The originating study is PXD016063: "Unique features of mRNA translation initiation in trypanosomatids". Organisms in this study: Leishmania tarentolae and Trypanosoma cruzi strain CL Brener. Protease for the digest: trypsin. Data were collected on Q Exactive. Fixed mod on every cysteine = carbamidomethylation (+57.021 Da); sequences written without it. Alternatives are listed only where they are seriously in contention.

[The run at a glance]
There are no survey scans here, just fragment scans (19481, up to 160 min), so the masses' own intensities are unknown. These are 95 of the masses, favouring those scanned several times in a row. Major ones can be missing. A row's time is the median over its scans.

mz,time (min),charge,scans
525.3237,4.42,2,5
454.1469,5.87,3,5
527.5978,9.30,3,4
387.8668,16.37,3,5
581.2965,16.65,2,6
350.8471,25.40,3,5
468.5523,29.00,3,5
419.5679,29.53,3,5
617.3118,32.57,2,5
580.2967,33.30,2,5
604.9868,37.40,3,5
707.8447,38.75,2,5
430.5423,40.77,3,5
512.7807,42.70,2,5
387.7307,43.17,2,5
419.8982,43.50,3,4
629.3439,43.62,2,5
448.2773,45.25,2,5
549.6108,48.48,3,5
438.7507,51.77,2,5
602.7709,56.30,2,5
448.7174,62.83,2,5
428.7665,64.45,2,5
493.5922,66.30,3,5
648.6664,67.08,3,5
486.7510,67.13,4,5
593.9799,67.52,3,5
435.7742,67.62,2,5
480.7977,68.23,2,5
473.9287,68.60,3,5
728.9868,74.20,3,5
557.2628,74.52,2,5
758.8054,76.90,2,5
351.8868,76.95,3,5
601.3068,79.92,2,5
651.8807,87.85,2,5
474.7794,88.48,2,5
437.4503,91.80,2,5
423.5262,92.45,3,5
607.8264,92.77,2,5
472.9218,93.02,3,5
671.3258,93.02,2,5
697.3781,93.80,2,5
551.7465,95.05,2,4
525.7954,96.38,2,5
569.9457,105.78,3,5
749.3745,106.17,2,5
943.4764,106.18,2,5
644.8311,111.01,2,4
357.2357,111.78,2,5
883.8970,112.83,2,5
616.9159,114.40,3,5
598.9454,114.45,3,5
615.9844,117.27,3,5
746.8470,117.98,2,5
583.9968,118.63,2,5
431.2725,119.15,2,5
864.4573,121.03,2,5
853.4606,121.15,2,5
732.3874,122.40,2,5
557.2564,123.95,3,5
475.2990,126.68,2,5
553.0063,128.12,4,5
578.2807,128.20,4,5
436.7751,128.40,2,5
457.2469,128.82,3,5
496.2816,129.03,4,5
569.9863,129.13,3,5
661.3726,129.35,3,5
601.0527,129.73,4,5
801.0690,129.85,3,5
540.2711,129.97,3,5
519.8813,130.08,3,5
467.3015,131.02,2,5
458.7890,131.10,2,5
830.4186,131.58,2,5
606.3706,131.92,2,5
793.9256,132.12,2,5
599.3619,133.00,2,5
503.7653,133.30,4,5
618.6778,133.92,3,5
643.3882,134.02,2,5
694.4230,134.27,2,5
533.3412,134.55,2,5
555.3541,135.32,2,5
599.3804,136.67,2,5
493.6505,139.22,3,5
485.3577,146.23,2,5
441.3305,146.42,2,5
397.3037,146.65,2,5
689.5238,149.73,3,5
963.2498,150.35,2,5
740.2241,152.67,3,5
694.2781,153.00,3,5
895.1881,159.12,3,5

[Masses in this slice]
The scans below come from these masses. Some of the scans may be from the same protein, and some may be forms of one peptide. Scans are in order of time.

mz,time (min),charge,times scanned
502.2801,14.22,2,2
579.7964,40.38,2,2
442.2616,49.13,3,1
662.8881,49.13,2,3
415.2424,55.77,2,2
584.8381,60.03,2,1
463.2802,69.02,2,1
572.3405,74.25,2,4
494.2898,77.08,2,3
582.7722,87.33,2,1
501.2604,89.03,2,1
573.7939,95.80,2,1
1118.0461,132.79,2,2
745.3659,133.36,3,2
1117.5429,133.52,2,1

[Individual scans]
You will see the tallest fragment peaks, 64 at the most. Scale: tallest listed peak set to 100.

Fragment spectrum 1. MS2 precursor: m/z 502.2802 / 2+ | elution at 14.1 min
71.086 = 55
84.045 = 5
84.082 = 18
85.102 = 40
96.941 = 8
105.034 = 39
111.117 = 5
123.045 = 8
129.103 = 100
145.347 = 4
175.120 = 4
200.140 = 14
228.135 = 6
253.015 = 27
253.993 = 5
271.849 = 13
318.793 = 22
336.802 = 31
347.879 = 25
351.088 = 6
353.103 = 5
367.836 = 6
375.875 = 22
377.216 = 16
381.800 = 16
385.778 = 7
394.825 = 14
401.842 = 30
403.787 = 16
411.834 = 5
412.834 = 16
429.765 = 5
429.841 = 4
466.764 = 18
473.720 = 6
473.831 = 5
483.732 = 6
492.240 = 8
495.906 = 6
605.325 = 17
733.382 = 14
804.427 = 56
Fragment assignments: immonium Q-NH3 84.045, immonium K-NH3 84.082, y1 175.120, b2 200.140, y3 377.216, y8 2+ 466.764, y4 492.240, y5 605.325, y6 733.382, y7 804.427
Proposed peptide: AKAQIDTTR (0.99)
From: ATP-dependent DEAD/H RNA helicase (ECC02_001815, A0A7J6YGP3, Trypanosoma cruzi)

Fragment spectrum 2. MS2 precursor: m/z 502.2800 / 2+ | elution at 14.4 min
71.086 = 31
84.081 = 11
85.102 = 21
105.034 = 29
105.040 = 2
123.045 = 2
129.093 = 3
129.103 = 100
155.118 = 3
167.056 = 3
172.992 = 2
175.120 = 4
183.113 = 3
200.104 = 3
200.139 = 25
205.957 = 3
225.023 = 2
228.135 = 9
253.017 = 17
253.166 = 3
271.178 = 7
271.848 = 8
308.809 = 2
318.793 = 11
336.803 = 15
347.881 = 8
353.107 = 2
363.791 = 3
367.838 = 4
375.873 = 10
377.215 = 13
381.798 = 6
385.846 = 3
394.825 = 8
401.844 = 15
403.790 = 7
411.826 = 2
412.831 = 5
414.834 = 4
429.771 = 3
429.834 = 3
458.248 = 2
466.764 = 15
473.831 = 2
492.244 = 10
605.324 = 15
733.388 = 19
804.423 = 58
Same precursor as scan 1 and at about the same time. The peaks in common include scan 1's b2, y1, y3, y4, y5, y6, y7 and y8 2+.
Fragment assignments: immonium K-NH3 84.081, y1 175.120, b2-NH3 183.113, b2 200.139, b3-H2O 253.166, b3 271.178, y3 377.215, y8-NH3 2+ 458.248, y8 2+ 466.764, y4 492.244, y5 605.324, y6 733.388, y7 804.423
Proposed peptide: AKAQIDTTR (0.99)
From: ATP-dependent DEAD/H RNA helicase (ECC02_001815, A0A7J6YGP3, Trypanosoma cruzi)

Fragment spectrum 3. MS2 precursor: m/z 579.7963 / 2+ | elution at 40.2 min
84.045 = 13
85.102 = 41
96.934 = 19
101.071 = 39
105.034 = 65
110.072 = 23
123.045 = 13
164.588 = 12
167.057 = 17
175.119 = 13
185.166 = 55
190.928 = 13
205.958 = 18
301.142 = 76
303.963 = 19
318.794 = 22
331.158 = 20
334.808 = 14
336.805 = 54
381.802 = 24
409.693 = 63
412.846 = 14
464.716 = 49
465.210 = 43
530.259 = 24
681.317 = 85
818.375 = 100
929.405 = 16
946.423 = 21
Fragment assignments: immonium Q-NH3 84.045, immonium Q 101.071, immonium H 110.072, y1 175.119, a2 185.166, y6 2+ 409.693, y7-NH3 2+ 465.210, y8 2+ 530.259, y5 681.317, y6 818.375, y7-NH3 929.405, y7 946.423
Proposed peptide: VLQHCAFQR (0.99)
From: Uncharacterized protein (Tc00.1047053507019.60, Q4DA51, Trypanosoma cruzi)

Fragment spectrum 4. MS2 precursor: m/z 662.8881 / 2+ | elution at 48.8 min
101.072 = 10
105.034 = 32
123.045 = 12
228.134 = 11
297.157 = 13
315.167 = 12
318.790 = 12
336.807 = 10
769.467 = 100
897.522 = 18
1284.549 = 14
Fragment assignments: immonium Q 101.072, b2 228.134, b3-H2O 297.157, b3 315.167, y6 769.467, y7 897.522
Proposed peptide: LNSLQPQIQKR (0.90)
From: ATP-dependent DEAD/H RNA helicase (ECC02_001815, A0A7J6YGP3, Trypanosoma cruzi)

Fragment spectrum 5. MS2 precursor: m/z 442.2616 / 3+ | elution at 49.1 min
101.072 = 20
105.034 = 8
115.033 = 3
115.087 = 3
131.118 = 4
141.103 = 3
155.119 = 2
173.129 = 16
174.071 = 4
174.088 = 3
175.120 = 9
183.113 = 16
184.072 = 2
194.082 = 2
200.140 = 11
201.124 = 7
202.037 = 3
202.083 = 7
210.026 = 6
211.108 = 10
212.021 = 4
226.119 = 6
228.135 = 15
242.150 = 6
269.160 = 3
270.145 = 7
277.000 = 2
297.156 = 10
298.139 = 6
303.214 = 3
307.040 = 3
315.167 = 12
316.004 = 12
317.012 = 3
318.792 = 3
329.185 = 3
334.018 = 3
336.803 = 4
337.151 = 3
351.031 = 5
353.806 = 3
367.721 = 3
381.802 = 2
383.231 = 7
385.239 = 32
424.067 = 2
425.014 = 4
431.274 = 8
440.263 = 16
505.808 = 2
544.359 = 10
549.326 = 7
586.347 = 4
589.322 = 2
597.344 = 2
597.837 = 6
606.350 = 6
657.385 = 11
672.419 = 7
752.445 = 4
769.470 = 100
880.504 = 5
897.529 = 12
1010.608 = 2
The same neutral mass as scan 4, in a different charge state and at about the same time. Shared peaks include scan 4's b2, b3, y6 and y7.
Fragment assignments: immonium Q 101.072, int. SL-CO 173.129, int. NS-CO 174.088, y1 175.120, int. SL-H2O 183.113, int. NS-H2O 184.072, a2 200.140, int. SL 201.124, int. NS 202.083, b2-NH3 211.108, int. QP 226.119, b2 228.135, int. LQ 242.150, b3-H2O 297.156, b3-NH3 298.139, y2 303.214, b3 315.167, int. SLQ 329.185, y6 2+ 385.239, y3 431.274, y8 2+ 505.808, y4 544.359, y9 2+ 549.326, y10-H2O 2+ 597.344, y10-NH3 2+ 597.837, y10 2+ 606.350, y5 672.419, y6-NH3 752.445, y6 769.470, y7-NH3 880.504, y7 897.529, y8 1010.608
Proposed peptide: LNSLQPQIQKR (0.99)
From: ATP-dependent DEAD/H RNA helicase (ECC02_001815, A0A7J6YGP3, Trypanosoma cruzi)

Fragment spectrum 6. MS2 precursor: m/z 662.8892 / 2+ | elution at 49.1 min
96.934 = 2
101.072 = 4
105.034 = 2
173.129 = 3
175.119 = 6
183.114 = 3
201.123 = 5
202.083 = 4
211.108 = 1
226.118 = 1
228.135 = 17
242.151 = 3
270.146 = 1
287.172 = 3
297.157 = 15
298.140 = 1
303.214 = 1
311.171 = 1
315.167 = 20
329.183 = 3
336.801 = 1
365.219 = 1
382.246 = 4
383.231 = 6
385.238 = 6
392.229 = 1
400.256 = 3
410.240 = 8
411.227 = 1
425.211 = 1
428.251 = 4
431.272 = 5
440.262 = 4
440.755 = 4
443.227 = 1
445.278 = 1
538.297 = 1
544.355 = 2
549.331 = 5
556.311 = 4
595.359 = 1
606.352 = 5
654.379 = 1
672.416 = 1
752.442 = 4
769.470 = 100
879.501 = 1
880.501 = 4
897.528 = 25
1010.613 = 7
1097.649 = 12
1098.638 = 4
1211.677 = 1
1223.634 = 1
Same neutral mass as scan 5, in a different charge state and at about the same time. Recurring here: that scan's y4, y5, y6, y6 2+, y7, y8, y9 2+ and y10 2+.
Fragment assignments: immonium Q 101.072, int. SL-CO 173.129, y1 175.119, int. SL-H2O 183.114, int. SL 201.123, int. NS 202.083, b2-NH3 211.108, int. QP 226.118, b2 228.135, int. LQ 242.151, a3 287.172, b3-H2O 297.157, b3-NH3 298.140, y2 303.214, int. SLQ-H2O 311.171, b3 315.167, int. SLQ 329.183, y6 2+ 385.238, a4 400.256, b4-H2O 410.240, b4-NH3 411.227, b4 428.251, y3 431.272, y7-NH3 2+ 440.755, int. NSLQ 443.227, b5-H2O 538.297, y4 544.355, y9 2+ 549.331, b5 556.311, int. PQIQK 595.359, y10 2+ 606.352, precursor-NH3 2+ 654.379, y5 672.416, y6-NH3 752.442, y6 769.470, y7-NH3 880.501, y7 897.528, y8 1010.613, y9 1097.649, y10 1211.677
Proposed peptide: LNSLQPQIQKR (0.99)
From: ATP-dependent DEAD/H RNA helicase (ECC02_001815, A0A7J6YGP3, Trypanosoma cruzi)

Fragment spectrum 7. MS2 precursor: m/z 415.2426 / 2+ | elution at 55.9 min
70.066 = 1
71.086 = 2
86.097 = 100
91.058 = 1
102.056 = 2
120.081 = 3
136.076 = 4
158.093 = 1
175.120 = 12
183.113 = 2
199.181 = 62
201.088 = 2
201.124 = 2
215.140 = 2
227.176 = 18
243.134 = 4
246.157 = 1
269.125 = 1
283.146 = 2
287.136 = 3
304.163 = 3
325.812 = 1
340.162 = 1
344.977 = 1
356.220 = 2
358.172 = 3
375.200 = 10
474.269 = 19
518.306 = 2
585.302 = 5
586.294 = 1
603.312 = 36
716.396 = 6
Fragment assignments: immonium L/I 86.097, immonium E 102.056, y1-NH3 158.093, y1 175.120, a2 199.181, int. AE 201.088, int. LE-CO 215.140, b2 227.176, int. LE 243.134, y2-NH3 287.136, y2 304.163, b3 356.220, y3-NH3 358.172, y3 375.200, y4 474.269, y5-H2O 585.302, y5 603.312, y6 716.396
Proposed peptide: LLEVAER (0.95)
From: ATP-dependent DEAD/H RNA helicase (ECC02_001815, A0A7J6YGP3, Trypanosoma cruzi)

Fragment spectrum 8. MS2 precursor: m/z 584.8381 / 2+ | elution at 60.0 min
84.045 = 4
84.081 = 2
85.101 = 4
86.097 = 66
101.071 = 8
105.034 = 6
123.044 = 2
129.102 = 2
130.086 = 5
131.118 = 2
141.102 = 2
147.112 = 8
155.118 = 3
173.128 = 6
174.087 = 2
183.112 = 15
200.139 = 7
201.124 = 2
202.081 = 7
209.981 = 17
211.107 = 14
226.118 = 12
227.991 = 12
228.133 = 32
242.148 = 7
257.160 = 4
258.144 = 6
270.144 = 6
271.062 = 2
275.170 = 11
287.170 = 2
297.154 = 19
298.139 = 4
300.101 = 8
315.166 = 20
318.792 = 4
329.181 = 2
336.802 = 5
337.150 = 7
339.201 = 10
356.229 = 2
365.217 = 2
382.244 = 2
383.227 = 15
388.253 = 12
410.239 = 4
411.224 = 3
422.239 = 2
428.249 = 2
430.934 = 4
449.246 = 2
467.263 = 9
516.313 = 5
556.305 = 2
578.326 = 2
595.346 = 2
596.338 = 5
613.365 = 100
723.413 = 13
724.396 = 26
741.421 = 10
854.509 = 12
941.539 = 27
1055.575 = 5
Against scan 4, this peptide measures about 156.10 Da lighter. The peaks in common include scan 4's b2 and b3. Moved by the same mass: that scan's y6 to 613.365 (y5 here), y7 to 741.421 (y6 here).
Fragment assignments: immonium Q-NH3 84.045, immonium K-NH3 84.081, immonium L/I 86.097, immonium Q 101.071, y1-H2O 129.102, y1-NH3 130.086, y1 147.112, int. SL-CO 173.128, int. NS-CO 174.087, int. SL-H2O 183.112, a2 200.139, int. SL 201.124, int. NS 202.081, b2-NH3 211.107, int. QP 226.118, b2 228.133, int. LQ 242.148, y2-H2O 257.160, y2-NH3 258.144, y2 275.170, a3 287.170, b3-H2O 297.154, b3-NH3 298.139, b3 315.166, int. SLQ 329.181, int. LQP 339.201, y3 388.253, b4-H2O 410.239, b4-NH3 411.224, b4 428.249, int. LQPQ 467.263, y4 516.313, b5 556.305, y5-NH3 596.338, y5 613.365, y6-NH3 724.396, y6 741.421, y7 854.509, y8 941.539, y9 1055.575
Proposed peptide: LNSLQPQIQK (0.99)
From: ATP-dependent DEAD/H RNA helicase (ECC02_001815, A0A7J6YGP3, Trypanosoma cruzi)

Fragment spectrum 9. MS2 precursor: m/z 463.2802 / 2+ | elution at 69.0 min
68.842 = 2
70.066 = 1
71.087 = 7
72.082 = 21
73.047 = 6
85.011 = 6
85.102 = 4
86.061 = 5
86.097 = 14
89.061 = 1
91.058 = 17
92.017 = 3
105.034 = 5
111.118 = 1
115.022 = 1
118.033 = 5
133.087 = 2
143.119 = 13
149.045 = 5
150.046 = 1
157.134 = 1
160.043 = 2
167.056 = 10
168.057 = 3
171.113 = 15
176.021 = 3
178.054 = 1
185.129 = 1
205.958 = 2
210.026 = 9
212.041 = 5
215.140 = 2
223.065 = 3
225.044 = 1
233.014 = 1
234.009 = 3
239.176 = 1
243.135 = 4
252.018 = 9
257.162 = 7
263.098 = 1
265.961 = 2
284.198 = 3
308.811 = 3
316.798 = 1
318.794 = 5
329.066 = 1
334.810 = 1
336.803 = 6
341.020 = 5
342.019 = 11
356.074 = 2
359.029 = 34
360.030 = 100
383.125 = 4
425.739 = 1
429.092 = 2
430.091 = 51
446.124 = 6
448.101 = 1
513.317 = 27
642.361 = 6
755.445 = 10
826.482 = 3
Fragment assignments: immonium P 70.066, immonium V 72.082, immonium L/I 86.097, a2 143.119, b2 171.113, y4 2+ 257.162, b3 284.198, y4 513.317, y5 642.361, y6 755.445, y7 826.482
Proposed peptide: VALEPQLR (0.85)
From: Uncharacterized protein (Tc00.1047053507019.60, Q4DA51, Trypanosoma cruzi)

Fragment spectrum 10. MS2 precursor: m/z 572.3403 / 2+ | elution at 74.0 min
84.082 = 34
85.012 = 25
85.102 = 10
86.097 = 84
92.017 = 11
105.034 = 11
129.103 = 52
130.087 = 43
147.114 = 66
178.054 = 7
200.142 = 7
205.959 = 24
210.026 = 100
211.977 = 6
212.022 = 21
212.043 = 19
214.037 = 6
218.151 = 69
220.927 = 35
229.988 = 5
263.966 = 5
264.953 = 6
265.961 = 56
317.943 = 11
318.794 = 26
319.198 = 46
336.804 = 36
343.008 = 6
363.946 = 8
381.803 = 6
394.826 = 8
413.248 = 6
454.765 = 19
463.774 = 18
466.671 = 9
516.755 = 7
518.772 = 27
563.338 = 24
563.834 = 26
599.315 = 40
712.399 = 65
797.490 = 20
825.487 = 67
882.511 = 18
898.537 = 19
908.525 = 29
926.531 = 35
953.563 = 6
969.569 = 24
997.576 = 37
Fragment assignments: immonium K-NH3 84.082, immonium L/I 86.097, y1-H2O 129.103, y1-NH3 130.087, y1 147.114, y2-H2O 200.142, y2 218.151, y3 319.198, b7 2+ 413.248, b8-H2O 2+ 454.765, b8 2+ 463.774, precursor-H2O 2+ 563.338, precursor-NH3 2+ 563.834, b5 599.315, b6 712.399, a7 797.490, b7 825.487, a8 898.537, b8-H2O 908.525, b8 926.531, y9-H2O 969.569, b9 997.576
Proposed peptide: RLAEELLTAK (0.98)
From: ATP-dependent DEAD/H RNA helicase (ECC02_001815, A0A7J6YGP3, Trypanosoma cruzi)

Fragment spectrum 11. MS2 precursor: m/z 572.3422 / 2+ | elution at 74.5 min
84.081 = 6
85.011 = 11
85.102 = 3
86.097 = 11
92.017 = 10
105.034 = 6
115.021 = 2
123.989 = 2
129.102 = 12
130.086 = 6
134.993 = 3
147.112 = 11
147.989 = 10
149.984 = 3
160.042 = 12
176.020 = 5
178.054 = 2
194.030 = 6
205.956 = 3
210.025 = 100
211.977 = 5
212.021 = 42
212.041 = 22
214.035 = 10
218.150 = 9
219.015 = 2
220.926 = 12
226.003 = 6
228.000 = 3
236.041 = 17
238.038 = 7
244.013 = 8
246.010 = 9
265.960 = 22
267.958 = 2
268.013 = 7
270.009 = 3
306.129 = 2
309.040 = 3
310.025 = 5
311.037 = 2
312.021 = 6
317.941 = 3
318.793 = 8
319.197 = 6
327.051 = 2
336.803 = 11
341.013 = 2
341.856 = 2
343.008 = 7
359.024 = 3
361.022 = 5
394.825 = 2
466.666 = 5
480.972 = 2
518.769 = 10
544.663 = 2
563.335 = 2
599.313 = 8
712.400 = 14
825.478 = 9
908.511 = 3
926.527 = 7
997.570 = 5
Same precursor as scan 10. Shared peaks include that scan's b5, b6, b7, b8, b9, y1, y2 and y3.
Fragment assignments: immonium K-NH3 84.081, immonium L/I 86.097, y1-H2O 129.102, y1-NH3 130.086, y1 147.112, y2 218.150, y3 319.197, precursor-H2O 2+ 563.335, b5 599.313, b6 712.400, b7 825.478, b8-H2O 908.511, b8 926.527, b9 997.570
Proposed peptide: RLAEELLTAK (0.99)
From: ATP-dependent DEAD/H RNA helicase (ECC02_001815, A0A7J6YGP3, Trypanosoma cruzi)

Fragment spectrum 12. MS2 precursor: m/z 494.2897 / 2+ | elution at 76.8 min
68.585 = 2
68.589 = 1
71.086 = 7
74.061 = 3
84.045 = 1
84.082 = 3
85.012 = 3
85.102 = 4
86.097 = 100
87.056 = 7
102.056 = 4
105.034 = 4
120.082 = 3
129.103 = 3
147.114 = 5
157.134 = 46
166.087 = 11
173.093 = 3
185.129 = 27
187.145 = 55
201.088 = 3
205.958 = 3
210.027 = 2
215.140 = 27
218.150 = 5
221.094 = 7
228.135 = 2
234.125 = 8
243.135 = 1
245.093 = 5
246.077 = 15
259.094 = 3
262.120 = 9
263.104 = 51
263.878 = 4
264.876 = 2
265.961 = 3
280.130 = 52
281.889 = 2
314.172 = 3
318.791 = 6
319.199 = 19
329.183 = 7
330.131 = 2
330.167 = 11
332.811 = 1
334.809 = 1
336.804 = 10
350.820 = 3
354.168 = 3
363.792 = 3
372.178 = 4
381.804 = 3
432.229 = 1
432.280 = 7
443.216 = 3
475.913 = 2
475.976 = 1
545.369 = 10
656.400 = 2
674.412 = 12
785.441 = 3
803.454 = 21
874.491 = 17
Compared with scan 10, this peptide measures about 156.10 Da lighter. Shared peaks include scan 10's y1, y2 and y3. Shifted by that mass: that scan's b5 to 443.216 (b4 here).
Fragment assignments: immonium T 74.061, immonium E-H2O 84.045, immonium K-NH3 84.082, immonium L/I 86.097, immonium E 102.056, y1-H2O 129.103, y1 147.114, a2 157.134, int. TA 173.093, b2 185.129, int. LT-CO 187.145, int. AE 201.088, int. LT 215.140, y2 218.150, int. EL 243.135, int. EE 259.094, b3 314.172, y3 319.199, int. AEE 330.131, int. EEL-H2O 354.168, int. EEL 372.178, y4 432.280, b4 443.216, y5 545.369, y6-H2O 656.400, y6 674.412, y7-H2O 785.441, y7 803.454, y8 874.491
Proposed peptide: LAEELLTAK (0.99)
From: ATP-dependent DEAD/H RNA helicase (ECC02_001815, A0A7J6YGP3, Trypanosoma cruzi)

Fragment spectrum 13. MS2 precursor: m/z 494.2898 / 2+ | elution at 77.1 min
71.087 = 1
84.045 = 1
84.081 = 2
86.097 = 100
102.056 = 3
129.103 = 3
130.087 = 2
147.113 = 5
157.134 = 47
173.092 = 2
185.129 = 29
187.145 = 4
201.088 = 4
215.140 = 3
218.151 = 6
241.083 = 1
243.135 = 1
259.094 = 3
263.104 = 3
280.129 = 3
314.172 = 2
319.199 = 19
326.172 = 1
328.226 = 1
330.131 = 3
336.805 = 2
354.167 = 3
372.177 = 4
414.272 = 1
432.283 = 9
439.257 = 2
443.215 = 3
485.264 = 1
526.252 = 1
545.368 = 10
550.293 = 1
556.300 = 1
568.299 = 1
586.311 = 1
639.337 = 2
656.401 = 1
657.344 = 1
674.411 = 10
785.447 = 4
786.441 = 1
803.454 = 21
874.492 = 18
The same precursor as scan 12 and at about the same time. Recurring here: that scan's y1, y2, y3, y4, y5, y6, y7 and y8.
Fragment assignments: immonium E-H2O 84.045, immonium K-NH3 84.081, immonium L/I 86.097, immonium E 102.056, y1-H2O 129.103, y1-NH3 130.087, y1 147.113, a2 157.134, int. TA 173.092, b2 185.129, int. LT-CO 187.145, int. AE 201.088, int. LT 215.140, y2 218.151, int. EE-H2O 241.083, int. EL 243.135, int. EE 259.094, b3 314.172, y3 319.199, int. LLT 328.226, int. AEE 330.131, int. EEL-H2O 354.167, int. EEL 372.177, y4-H2O 414.272, y4 432.283, b4 443.215, int. EELL 485.264, y5 545.368, b5 556.300, y6-H2O 656.401, y6 674.411, y7-H2O 785.447, y7 803.454, y8 874.492
Proposed peptide: LAEELLTAK (0.99)
From: ATP-dependent DEAD/H RNA helicase (ECC02_001815, A0A7J6YGP3, Trypanosoma cruzi)

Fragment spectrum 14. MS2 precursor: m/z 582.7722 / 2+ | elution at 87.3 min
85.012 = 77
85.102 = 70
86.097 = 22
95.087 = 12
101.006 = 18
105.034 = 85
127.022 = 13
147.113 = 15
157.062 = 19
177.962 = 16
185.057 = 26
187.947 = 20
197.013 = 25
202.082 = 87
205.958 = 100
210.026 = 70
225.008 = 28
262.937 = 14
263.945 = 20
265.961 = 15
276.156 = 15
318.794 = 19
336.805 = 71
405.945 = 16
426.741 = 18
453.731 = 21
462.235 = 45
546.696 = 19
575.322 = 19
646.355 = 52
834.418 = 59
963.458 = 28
Fragment assignments: immonium L/I 86.097, y1 147.113, b2-NH3 185.057, b2 202.082, y2 276.156, y3 462.235, y4 575.322, y5 646.355, y7 834.418, y8 963.458
Proposed peptide: SNEGMALWEK (0.99)
From: Uncharacterized protein (Tc00.1047053507019.60, Q4DA51, Trypanosoma cruzi)

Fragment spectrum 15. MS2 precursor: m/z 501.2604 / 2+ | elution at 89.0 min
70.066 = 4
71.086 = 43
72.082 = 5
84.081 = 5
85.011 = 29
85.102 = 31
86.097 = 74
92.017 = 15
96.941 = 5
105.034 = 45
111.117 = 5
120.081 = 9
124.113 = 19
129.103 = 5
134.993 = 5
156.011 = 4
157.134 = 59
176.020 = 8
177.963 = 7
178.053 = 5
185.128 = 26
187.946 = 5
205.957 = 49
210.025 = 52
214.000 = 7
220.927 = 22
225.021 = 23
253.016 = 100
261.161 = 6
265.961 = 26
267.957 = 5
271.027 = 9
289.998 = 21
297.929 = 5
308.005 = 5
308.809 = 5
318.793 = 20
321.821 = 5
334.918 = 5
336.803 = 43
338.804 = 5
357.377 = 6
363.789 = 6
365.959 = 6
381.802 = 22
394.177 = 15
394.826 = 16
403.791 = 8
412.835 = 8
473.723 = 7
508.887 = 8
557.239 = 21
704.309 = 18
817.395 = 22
Fragment assignments: immonium K-NH3 84.081, immonium L/I 86.097, immonium F 120.081, y1-H2O 129.103, a2 157.134, b2 185.128, y3 394.177, y4 557.239, y5 704.309, y6 817.395
Proposed peptide: AILFYCSK (0.99)
From: Uncharacterized protein (Tc00.1047053507019.60, Q4DA51, Trypanosoma cruzi)

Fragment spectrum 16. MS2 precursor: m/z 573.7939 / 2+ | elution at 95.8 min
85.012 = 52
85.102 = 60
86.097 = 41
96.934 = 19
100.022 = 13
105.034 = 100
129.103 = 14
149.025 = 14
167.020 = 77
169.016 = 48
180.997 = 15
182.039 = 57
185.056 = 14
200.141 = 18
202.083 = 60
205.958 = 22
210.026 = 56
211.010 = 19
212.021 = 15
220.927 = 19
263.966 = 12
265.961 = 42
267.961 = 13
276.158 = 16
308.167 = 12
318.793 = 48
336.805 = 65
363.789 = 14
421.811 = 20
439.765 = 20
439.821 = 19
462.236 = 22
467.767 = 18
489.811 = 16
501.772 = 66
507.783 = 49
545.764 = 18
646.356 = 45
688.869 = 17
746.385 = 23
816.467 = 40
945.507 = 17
Fragment assignments: immonium L/I 86.097, y1-H2O 129.103, b2-NH3 185.056, b2 202.083, y2 276.158, y3 462.236, y5 646.356, y7 816.467, y8 945.507
Proposed peptide: SNEGLALWEK (0.99)
From: a variant or close relative of Uncharacterized protein (Tc00.1047053507019.60, Q4DA51, Trypanosoma cruzi)

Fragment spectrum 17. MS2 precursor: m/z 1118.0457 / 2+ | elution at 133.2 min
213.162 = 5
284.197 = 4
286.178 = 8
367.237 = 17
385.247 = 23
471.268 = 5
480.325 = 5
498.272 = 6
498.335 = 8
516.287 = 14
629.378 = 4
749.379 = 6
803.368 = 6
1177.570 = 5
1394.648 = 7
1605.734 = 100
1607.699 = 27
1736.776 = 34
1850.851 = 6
Fragment assignments: b2 213.162, int. LTA 286.178, b4-H2O 367.237, b4 385.247, y5 471.268, b5-H2O 480.325, b5 498.335, b6 629.378, y7 749.379, y15 2+ 803.368, y11 1177.570, y15 1605.734, y16 1736.776
Proposed peptide: VLTAIMPDESEEGIFMAGAPR picked at isotope +1 (0.90)
From: ATP-dependent DEAD/H RNA helicase (ECC02_001815, A0A7J6YGP3, Trypanosoma cruzi)

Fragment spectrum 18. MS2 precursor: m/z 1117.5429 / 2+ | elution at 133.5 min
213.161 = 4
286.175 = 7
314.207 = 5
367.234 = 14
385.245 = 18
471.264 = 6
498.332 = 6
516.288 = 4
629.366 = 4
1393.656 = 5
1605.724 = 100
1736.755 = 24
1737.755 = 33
Fragment assignments: b2 213.161, int. LTA 286.175, b3 314.207, b4-H2O 367.234, b4 385.245, y5 471.264, b5 498.332, b6 629.366, y13 1393.656, y15 1605.724, y16 1736.755, y16 isotope 1737.755
Proposed peptide: VLTAIMPDESEEGIFMAGAPR (0.90)
From: ATP-dependent DEAD/H RNA helicase (ECC02_001815, A0A7J6YGP3, Trypanosoma cruzi)

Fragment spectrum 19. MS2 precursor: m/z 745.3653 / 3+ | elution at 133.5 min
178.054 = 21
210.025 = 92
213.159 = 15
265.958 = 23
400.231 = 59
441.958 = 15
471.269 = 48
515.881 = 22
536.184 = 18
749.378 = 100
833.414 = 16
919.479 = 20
Fragment assignments: b2 213.159, y4 400.231, y5 471.269, y7 749.378, y9 919.479
Proposed peptide: VLTAIMPDESEEGIFMAGAPR (0.90)
From: ATP-dependent DEAD/H RNA helicase (ECC02_001815, A0A7J6YGP3, Trypanosoma cruzi)

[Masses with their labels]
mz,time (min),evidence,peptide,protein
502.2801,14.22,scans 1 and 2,AKAQIDTTR,ATP-dependent DEAD/H RNA helicase (A0A7J6YGP3)
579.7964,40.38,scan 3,VLQHCAFQR,Uncharacterized protein (Q4DA51)
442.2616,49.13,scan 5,LNSLQPQIQKR,ATP-dependent DEAD/H RNA helicase (A0A7J6YGP3)
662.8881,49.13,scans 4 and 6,LNSLQPQIQKR,ATP-dependent DEAD/H RNA helicase (A0A7J6YGP3)
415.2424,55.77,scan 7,LLEVAER,ATP-dependent DEAD/H RNA helicase (A0A7J6YGP3)
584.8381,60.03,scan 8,LNSLQPQIQK,ATP-dependent DEAD/H RNA helicase (A0A7J6YGP3)
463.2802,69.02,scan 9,VALEPQLR,Uncharacterized protein (Q4DA51)
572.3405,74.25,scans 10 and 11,RLAEELLTAK,ATP-dependent DEAD/H RNA helicase (A0A7J6YGP3)
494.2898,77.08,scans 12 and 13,LAEELLTAK,ATP-dependent DEAD/H RNA helicase (A0A7J6YGP3)
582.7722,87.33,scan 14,SNEGMALWEK,Uncharacterized protein (Q4DA51)
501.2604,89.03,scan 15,AILFYCSK,Uncharacterized protein (Q4DA51)
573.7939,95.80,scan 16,SNEGLALWEK,a variant or close relative of Uncharacterized protein (Q4DA51)
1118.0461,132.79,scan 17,VLTAIMPDESEEGIFMAGAPR picked at isotope +1,ATP-dependent DEAD/H RNA helicase (A0A7J6YGP3)
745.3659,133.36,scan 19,VLTAIMPDESEEGIFMAGAPR,ATP-dependent DEAD/H RNA helicase (A0A7J6YGP3)
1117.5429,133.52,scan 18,VLTAIMPDESEEGIFMAGAPR,ATP-dependent DEAD/H RNA helicase (A0A7J6YGP3)

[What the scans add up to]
- Scans 1, 2, 4, 5, 6, 7, 8, 10, 11, 12, 13, 17, 18 and 19: 7 peptides of ATP-dependent DEAD/H RNA helicase (ECC02_001815, A0A7J6YGP3, Trypanosoma cruzi). These scans cover residues 2058-2066 and 2113-2160 of its 2174 residues.
- Scans 3, 9, 14, 15 and 16: 5 peptides of Uncharacterized protein (Tc00.1047053507019.60, Q4DA51, Trypanosoma cruzi) or of its close relatives.